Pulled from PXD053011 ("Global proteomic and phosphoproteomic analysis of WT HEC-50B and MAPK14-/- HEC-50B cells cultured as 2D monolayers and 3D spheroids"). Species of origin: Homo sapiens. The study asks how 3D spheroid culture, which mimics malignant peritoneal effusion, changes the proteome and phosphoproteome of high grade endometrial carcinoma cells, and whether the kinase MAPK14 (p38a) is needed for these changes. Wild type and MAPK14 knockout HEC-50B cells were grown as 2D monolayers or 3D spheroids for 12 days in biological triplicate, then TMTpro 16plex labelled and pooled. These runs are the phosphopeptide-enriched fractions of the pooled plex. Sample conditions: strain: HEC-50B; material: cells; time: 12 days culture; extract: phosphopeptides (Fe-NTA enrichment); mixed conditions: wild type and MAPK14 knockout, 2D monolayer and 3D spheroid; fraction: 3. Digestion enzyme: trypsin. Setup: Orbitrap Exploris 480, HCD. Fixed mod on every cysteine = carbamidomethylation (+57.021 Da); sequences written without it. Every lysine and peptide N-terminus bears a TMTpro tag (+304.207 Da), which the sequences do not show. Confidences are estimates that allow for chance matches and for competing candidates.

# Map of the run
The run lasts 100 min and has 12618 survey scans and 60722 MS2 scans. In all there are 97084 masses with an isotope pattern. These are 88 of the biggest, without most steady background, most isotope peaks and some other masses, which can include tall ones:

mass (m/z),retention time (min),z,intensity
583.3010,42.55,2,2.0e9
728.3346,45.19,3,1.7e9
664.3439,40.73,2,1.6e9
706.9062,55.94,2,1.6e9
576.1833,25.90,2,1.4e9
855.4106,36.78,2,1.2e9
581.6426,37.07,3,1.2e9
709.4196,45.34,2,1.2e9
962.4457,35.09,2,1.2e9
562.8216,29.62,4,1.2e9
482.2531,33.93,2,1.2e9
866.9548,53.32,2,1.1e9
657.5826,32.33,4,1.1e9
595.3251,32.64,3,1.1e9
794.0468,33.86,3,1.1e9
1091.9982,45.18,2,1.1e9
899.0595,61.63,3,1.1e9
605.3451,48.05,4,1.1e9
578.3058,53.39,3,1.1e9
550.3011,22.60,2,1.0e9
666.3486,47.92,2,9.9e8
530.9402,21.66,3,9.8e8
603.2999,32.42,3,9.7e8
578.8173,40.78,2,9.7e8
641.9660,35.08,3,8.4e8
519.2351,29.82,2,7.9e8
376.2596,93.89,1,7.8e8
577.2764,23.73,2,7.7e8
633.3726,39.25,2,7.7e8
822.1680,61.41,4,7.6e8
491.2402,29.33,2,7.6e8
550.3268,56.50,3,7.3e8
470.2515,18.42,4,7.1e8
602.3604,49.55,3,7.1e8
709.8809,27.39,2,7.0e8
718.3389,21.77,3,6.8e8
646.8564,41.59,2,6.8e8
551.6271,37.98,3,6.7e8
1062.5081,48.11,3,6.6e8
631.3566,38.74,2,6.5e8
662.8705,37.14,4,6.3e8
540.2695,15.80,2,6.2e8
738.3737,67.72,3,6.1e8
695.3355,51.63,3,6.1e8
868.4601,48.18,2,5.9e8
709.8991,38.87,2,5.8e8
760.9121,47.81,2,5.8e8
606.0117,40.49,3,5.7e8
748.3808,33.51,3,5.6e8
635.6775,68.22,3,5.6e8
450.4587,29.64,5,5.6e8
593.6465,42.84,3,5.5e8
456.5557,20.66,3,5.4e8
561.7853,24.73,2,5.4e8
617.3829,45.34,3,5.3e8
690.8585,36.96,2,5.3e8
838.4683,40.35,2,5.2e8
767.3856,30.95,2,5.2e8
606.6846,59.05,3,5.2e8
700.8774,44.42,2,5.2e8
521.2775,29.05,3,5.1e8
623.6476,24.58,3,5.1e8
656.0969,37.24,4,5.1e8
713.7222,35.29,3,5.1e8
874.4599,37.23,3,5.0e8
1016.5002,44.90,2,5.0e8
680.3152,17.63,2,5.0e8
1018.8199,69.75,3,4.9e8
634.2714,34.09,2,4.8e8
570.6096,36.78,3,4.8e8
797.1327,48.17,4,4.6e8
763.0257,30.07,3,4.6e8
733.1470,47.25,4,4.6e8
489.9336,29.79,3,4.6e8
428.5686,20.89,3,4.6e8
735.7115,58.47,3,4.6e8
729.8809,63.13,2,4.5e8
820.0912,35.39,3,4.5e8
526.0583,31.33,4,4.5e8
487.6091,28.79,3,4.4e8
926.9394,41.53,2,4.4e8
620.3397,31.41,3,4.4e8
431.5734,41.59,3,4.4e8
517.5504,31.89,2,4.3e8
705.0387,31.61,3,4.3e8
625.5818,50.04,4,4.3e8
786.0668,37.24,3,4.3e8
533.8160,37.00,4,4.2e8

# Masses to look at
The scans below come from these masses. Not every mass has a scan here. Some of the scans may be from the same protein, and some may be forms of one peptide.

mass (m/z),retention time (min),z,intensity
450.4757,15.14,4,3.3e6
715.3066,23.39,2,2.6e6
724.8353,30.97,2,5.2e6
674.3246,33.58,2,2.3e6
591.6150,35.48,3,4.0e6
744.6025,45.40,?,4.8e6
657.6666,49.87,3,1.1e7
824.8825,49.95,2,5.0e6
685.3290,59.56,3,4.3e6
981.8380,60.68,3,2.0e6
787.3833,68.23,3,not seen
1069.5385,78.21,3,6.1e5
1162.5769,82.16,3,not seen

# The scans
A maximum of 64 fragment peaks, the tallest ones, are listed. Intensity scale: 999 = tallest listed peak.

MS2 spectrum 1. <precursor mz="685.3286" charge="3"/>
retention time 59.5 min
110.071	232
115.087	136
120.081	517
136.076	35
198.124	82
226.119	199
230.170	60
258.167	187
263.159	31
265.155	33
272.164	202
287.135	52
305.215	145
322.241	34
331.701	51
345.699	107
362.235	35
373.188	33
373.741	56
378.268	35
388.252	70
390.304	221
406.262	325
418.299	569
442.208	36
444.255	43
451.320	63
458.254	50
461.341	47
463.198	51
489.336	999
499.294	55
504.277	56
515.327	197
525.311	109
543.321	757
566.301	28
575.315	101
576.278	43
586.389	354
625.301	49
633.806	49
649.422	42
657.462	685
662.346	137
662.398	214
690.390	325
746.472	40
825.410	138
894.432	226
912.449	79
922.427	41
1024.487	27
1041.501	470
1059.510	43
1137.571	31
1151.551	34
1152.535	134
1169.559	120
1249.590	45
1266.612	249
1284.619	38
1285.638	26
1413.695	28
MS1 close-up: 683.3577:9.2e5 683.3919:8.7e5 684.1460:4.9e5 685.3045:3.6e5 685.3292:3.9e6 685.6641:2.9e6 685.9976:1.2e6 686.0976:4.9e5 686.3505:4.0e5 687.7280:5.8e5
Peak labels: 543.321 -> b2+, 120.081 -> imm. F, 1041.501 -> y9-H3PO4+, 690.390 -> b3+, 406.262 -> b1+, 1266.612 -> y11-H3PO4+, 110.071 -> imm. H, 894.432 -> y8-H3PO4+, 662.398 -> a3+, 272.164 -> b2++, 226.119 -> internal PQ, 515.327 -> a2+, 305.215 -> intact tag, 825.410 -> y7+, 662.346 -> y6+, 1169.559 -> y10-H3PO4+, 525.311 -> b2-H2O+, 345.699 -> b3++, 575.315 -> y5+, 198.124 -> internal PQ-CO, 504.277 -> y4+, 287.135 -> y2-NH3+, 458.254 -> b5++, 633.806 -> y11-H3PO4++, 378.268 -> a1+, 136.076 -> imm. Y, 373.188 -> internal FPQ, 263.159 -> b2-H2O++, 566.301 -> b7-H3PO4++
Peptide call: THFPQFS(ph)YSASIRE (99%)

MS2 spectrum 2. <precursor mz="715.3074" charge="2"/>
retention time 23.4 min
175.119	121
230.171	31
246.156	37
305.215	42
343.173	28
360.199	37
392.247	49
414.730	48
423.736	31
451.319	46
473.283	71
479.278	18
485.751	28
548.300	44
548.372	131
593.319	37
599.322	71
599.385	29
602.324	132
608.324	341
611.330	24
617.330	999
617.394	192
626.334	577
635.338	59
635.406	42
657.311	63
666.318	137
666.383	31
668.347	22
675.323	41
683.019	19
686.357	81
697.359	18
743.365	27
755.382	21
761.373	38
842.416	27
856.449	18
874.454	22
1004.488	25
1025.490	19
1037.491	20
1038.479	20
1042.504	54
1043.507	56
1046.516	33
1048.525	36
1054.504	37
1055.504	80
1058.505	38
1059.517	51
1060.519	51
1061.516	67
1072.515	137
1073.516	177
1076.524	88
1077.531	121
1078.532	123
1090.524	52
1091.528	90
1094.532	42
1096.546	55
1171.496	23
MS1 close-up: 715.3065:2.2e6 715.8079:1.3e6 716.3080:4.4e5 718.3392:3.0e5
Peak labels: 666.318 -> precursor-H3PO4++, 175.119 -> y1+, 686.357 -> y7-H3PO4+, 599.322 -> y6-H3PO4+, 473.283 -> y4+, 635.338 -> b4-H3PO4+, 392.247 -> b1+, 548.300 -> b3-H3PO4+, 305.215 -> intact tag, 246.156 -> y2+, 360.199 -> y3+, 343.173 -> y3-NH3+, 479.278 -> b2+
Peptide call: SSS(ph)SGS(ph)LNAR (80%); else SSS(ph)S(ph)GSLNAR (5%)

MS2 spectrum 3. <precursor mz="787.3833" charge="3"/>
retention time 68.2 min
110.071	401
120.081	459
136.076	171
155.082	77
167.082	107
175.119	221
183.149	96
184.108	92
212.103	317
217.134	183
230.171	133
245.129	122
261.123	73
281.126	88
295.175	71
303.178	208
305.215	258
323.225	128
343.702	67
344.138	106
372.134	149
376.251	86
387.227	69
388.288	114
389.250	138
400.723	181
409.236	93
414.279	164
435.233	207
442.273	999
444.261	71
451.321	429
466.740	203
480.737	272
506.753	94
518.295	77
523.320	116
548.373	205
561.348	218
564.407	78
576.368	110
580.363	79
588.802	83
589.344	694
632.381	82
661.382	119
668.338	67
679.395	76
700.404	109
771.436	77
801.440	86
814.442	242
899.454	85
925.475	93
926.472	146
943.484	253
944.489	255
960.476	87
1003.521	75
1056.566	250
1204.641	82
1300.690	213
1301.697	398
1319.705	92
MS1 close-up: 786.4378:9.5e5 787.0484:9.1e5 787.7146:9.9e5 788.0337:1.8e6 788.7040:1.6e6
Peak labels: 442.273 -> b1+, 589.344 -> b2+, 120.081 -> imm. F, 110.071 -> imm. H, 1301.697 -> y11-H3PO4+ 13C, 212.103 -> internal PN, 480.737 -> b5++, 305.215 -> intact tag, 944.489 -> y8-H3PO4+ 13C, 943.484 -> y8-H3PO4+, 1056.566 -> y9-H3PO4+, 814.442 -> y7-H3PO4+, 175.119 -> y1+, 561.348 -> a2+, 1300.690 -> y11-H3PO4+, 217.134 -> internal FP-CO, 400.723 -> b4++, 414.279 -> a1+, 372.134 -> internal PNC, 389.250 -> y3+, 245.129 -> internal FP, 700.404 -> y6-H3PO4+, 184.108 -> internal PN-CO, 960.476 -> b5+, 518.295 -> y4+, 295.175 -> b2++, 343.702 -> b3++
Peptide call: HFPNCPFLENS(ph)LETLR selected as M+2 (99%)

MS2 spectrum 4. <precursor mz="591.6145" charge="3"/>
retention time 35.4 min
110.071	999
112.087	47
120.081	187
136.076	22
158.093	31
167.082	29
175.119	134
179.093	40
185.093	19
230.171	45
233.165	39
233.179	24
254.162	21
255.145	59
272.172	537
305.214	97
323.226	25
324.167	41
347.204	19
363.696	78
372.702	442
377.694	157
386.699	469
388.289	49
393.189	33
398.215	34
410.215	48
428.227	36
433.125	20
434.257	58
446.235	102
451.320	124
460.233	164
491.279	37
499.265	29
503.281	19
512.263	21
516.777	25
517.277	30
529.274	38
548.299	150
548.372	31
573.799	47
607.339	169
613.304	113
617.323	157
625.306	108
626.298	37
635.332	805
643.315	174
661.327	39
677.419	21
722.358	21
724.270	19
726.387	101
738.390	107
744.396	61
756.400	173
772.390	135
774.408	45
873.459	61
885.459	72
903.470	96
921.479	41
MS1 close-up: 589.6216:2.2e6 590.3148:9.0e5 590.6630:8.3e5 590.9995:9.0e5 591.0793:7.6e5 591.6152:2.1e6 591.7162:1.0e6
Peak labels: 110.071 -> imm. H, 635.332 -> b4+, 272.172 -> y2+, 386.699 -> b5++, 120.081 -> imm. F, 643.315 -> y6-H3PO4+, 756.400 -> y7-H3PO4+, 607.339 -> a4+, 460.233 -> b6++, 377.694 -> b5-H2O++, 617.323 -> b4-H2O+, 548.299 -> b3+, 772.390 -> b5+, 175.119 -> y1+, 305.214 -> intact tag, 903.470 -> y8-H3PO4+, 744.396 -> a5+, 255.145 -> y2-NH3+, 434.257 -> b1+, 573.799 -> b8++, 112.087 -> imm. R-NH3, 529.274 -> y5-H3PO4+, 491.279 -> b2+, 428.227 -> y4-H3PO4+, 158.093 -> y1-NH3+, 517.277 -> b7++ 13C, 516.777 -> b7++, 254.162 -> y2-H2O+, 512.263 -> internal HFIN, 724.270 -> y6-NH3+
Peptide call: EGGSHFINTSS(ph)PR (70%); else EGGSHFINT(ph)SSPR (25%)

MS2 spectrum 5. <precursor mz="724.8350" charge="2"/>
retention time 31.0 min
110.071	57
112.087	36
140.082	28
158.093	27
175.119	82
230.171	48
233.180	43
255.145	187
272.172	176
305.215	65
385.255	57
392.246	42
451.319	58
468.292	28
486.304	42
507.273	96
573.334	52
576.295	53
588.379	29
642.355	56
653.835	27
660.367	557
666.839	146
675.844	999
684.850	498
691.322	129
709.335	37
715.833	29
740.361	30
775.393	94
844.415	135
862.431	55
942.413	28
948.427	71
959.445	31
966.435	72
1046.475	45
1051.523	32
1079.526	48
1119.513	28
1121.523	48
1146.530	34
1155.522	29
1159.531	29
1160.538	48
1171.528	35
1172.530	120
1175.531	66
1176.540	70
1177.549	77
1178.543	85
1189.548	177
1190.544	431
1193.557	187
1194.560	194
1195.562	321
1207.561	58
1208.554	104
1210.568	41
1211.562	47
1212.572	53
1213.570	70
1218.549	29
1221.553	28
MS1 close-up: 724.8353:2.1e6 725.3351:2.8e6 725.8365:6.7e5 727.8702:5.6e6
Peak labels: 675.844 -> precursor-H3PO4++, 660.367 -> y6+, 255.145 -> y2-NH3+, 272.172 -> y2+, 844.415 -> y8-H3PO4+, 691.322 -> b4-H3PO4+, 507.273 -> b2+, 775.393 -> y7+, 175.119 -> y1+, 966.435 -> b7-H3PO4+, 305.215 -> intact tag, 385.255 -> y3+, 642.355 -> y6-H2O+, 576.295 -> b3-H3PO4+, 573.334 -> y5+, 1079.526 -> b8-H3PO4+, 392.246 -> b1+, 486.304 -> y4+, 112.087 -> imm. R-NH3, 959.445 -> y9-H3PO4+, 715.833 -> precursor-H2O++, 468.292 -> y4-H2O+, 158.093 -> y1-NH3+
Peptide call: SDS(ph)DSSTLPR (99%)

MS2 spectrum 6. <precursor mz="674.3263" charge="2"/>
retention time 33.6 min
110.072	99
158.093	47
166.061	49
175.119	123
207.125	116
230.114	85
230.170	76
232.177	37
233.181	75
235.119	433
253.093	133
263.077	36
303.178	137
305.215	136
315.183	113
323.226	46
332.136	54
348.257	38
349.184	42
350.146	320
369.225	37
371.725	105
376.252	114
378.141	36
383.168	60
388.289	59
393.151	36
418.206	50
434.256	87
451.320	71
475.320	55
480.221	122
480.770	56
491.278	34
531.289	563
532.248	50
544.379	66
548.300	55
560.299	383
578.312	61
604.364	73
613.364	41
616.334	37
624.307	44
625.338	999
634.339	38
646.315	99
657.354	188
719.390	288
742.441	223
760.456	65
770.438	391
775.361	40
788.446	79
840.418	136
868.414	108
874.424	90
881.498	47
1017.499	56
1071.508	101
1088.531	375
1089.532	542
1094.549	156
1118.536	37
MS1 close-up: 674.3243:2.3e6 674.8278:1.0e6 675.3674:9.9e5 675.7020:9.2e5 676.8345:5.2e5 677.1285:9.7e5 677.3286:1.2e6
Peak labels: 625.338 -> precursor-H3PO4++, 531.289 -> y5-H3PO4+, 719.390 -> b4+, 305.215 -> intact tag, 175.119 -> y1+, 376.252 -> b1+, 646.315 -> y6-H3PO4+, 874.424 -> y8-H3PO4+, 604.364 -> b3+, 475.320 -> b2+, 418.206 -> y4-H3PO4+, 158.093 -> y1-NH3+, 349.184 -> y3+, 775.361 -> y7-H3PO4+, 348.257 -> a1+
Peptide call: AVEDIS(ph)SSR (85%)

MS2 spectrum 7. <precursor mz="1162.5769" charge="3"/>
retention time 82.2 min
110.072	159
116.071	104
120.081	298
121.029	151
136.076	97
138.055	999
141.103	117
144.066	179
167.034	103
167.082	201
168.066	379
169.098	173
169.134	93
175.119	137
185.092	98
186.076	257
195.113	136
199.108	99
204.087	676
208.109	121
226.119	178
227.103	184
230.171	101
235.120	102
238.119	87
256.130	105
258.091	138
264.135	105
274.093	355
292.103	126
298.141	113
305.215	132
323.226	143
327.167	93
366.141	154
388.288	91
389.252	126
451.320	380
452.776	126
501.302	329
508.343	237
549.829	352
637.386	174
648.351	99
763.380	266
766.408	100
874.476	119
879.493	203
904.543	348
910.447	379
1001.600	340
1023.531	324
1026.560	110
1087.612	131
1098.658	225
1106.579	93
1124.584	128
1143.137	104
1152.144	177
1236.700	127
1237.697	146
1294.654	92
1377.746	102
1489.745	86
Peak labels: 451.320 -> y1+, 910.447 -> b5+, 549.829 -> y8++, 904.543 -> y6+, 1001.600 -> y7+, 501.302 -> y7++, 1023.531 -> b6+, 120.081 -> imm. F, 763.380 -> b4+, 508.343 -> y2+, 1098.658 -> y8+, 637.386 -> y3+, 305.215 -> intact tag, 1124.584 -> b7+, 452.776 -> y6++, 648.351 -> b3+, 1106.579 -> b7-H2O+, 1294.654 -> b9-H2O+
Peptide call: DVEDFITTSFDSQETLSS(ph)PPPGLEGK selected as M+1 (35%); else DVEDFITTS(ph)FDSQETLSSPPPGLEGK selected as M+1 (20%); else DVEDFITTSFDSQETLS(ph)SPPPGLEGK selected as M+1 (15%); else DVEDFITT(ph)SFDSQETLSSPPPGLEGK selected as M+1 (10%)

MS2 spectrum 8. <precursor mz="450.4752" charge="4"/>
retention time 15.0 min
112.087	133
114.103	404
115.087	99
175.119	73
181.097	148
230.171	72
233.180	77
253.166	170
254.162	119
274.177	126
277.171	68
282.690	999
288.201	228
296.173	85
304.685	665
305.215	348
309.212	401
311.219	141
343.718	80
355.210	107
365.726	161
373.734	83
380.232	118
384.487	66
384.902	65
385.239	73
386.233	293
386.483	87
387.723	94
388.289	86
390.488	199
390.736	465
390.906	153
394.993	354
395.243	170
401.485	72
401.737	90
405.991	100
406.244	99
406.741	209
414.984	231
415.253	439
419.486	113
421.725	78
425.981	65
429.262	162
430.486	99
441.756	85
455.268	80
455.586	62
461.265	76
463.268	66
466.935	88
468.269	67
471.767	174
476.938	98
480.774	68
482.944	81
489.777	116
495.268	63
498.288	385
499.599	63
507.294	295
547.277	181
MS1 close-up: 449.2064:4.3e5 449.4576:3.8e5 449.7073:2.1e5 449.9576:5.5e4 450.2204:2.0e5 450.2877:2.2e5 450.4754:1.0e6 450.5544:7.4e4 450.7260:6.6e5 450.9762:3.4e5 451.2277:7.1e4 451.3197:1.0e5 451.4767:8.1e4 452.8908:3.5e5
Peak labels: no assignments
Peptide call: not identified

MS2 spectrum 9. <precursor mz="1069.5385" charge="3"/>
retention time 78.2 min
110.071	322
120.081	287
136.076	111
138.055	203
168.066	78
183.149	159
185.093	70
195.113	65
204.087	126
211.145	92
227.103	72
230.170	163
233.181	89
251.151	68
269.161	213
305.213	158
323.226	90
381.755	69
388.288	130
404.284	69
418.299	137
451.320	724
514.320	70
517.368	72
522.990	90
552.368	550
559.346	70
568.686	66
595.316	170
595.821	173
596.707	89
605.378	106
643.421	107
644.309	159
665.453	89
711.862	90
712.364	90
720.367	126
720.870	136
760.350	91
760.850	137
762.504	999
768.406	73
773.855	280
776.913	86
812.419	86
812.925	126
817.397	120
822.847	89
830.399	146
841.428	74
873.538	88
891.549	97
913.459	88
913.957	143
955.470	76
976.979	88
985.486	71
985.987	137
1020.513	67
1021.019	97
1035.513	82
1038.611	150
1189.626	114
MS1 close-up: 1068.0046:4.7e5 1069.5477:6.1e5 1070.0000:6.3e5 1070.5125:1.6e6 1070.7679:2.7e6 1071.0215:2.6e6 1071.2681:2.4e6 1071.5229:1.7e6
Peak labels: 762.504 -> y4+, 451.320 -> y1+, 552.368 -> y2+, 120.081 -> imm. F, 595.821 -> b8-H3PO4++ 13C, 595.316 -> b8-H3PO4++, 183.149 -> internal PL-CO, 644.309 -> b8++, 305.213 -> intact tag, 1038.611 -> y6+, 913.957 -> b14-H3PO4++ 13C, 760.850 -> b10-H2O++ 13C, 985.987 -> b16-H3PO4++ 13C, 720.870 -> b10-H3PO4++ 13C, 720.367 -> b10-H3PO4++, 1189.626 -> b8-H3PO4+, 136.076 -> imm. Y, 643.421 -> b3-H2O+, 891.549 -> y5+, 211.145 -> internal PL, 760.350 -> b10-H2O++, 665.453 -> y3+, 913.459 -> b14-H3PO4++, 873.538 -> y5-H2O+, 776.913 -> b11-H3PO4++, 227.103 -> internal EP, 985.486 -> b16-H3PO4++, 381.755 -> y4++
Peptide call: RISACLS(ph)DYSLASDSGVFEPLTK selected as M+2 (65%); else RIS(ph)ACLSDYSLASDSGVFEPLTK selected as M+2 (20%)

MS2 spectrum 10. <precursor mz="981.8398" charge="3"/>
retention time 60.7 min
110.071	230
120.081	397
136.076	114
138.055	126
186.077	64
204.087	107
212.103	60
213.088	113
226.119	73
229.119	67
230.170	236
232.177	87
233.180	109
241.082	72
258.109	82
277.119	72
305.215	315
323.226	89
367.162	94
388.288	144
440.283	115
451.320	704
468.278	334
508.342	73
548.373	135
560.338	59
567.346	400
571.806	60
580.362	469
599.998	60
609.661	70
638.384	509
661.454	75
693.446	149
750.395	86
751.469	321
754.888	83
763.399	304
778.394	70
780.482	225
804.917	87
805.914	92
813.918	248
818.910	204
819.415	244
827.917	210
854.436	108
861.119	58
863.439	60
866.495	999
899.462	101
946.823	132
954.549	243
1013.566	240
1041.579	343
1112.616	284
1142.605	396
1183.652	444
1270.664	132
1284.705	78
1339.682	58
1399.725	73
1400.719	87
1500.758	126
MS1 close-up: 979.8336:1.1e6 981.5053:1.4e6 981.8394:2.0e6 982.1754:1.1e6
Peak labels: 866.495 -> b5+, 451.320 -> y1+, 638.384 -> b3+, 580.362 -> y2+, 567.346 -> b2+, 120.081 -> imm. F, 1142.605 -> b7+, 1041.579 -> y7+, 468.278 -> b1+, 751.469 -> b4+, 305.215 -> intact tag, 1112.616 -> y8+, 954.549 -> y6+, 1013.566 -> b6+, 780.482 -> y4+, 693.446 -> y3+, 1270.664 -> b8+, 440.283 -> a1+, 136.076 -> imm. Y, 258.109 -> internal EQ, 277.119 -> internal FE, 229.119 -> internal LD
Peptide call: YVALDFEQEMAMVASSSSLEK (99%)

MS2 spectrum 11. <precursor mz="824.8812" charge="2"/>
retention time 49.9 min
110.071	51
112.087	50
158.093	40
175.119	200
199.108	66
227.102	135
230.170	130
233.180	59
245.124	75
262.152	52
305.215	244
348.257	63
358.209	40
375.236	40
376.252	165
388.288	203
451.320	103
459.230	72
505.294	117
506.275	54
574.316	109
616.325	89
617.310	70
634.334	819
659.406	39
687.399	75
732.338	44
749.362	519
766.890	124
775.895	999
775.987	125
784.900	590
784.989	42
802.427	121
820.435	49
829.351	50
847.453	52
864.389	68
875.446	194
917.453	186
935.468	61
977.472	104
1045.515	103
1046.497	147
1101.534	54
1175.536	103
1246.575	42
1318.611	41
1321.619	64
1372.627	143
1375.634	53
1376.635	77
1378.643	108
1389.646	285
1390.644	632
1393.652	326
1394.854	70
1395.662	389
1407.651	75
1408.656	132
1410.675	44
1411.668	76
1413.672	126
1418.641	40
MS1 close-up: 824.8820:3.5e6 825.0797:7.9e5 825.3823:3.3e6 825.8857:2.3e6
Peak labels: 775.895 -> precursor-H3PO4++, 634.334 -> y5+, 749.362 -> y6+, 305.215 -> intact tag, 175.119 -> y1+, 917.453 -> b6-H3PO4+, 376.252 -> b1+, 1046.497 -> y9-H3PO4+, 802.427 -> b5-H3PO4+, 505.294 -> b2+, 574.316 -> b3-H3PO4+, 977.472 -> y8+, 1175.536 -> y10-H3PO4+, 1045.515 -> b7-H3PO4+, 616.325 -> y5-H2O+, 687.399 -> b4-H3PO4+, 245.124 -> y2-NH3+, 617.310 -> y5-NH3+, 864.389 -> y7+, 348.257 -> a1+, 506.275 -> y4+, 262.152 -> y2+, 112.087 -> imm. R-NH3, 732.338 -> y6-NH3+, 375.236 -> y3+, 358.209 -> y3-NH3+, 158.093 -> y1-NH3+
Peptide call: AES(ph)LDDQMLSR (99%)

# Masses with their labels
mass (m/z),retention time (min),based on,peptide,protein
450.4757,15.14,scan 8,no label,-
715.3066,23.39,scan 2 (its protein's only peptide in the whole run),SSS(ph)SGS(ph)LNAR (site uncertain),CCDC186 (rests on one peptide)
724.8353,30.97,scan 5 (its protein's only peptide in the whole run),SDS(ph)DSSTLPR,WWC3 (rests on one peptide)
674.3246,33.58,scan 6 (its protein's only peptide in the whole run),AVEDIS(ph)SSR,BIRC2 (rests on one peptide)
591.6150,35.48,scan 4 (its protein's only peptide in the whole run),EGGSHFINTSS(ph)PR (site uncertain),TBL1X (rests on one peptide)
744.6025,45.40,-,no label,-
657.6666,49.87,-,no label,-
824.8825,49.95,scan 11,AES(ph)LDDQMLSR,FGD6
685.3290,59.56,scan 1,THFPQFS(ph)YSASIRE,AKT2
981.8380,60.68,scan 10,YVALDFEQEMAMVASSSSLEK,POTEJ
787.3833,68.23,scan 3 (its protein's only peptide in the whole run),HFPNCPFLENS(ph)LETLR selected as M+2,BIRC2 (rests on one peptide)
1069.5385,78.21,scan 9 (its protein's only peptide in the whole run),RISACLS(ph)DYSLASDSGVFEPLTK selected as M+2 (site uncertain),WWC3 (rests on one peptide)
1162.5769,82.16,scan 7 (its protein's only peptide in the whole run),DVEDFITTSFDSQETLSS(ph)PPPGLEGK selected as M+1 (only a guess),"PCNT, if the peptide is right (rests on one peptide)"

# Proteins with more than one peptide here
- Scans 3 and 6: 2 peptides of Baculoviral IAP repeat-containing protein 2 (BIRC2, Q13490). These scans cover residues 165-173 and 243-258 of its 618 residues.
- Scans 5 and 9: 2 peptides of Protein WWC3 (WWC3, Q9ULE0). These scans cover residues 685-707 and 1049-1058 of its 1216 residues.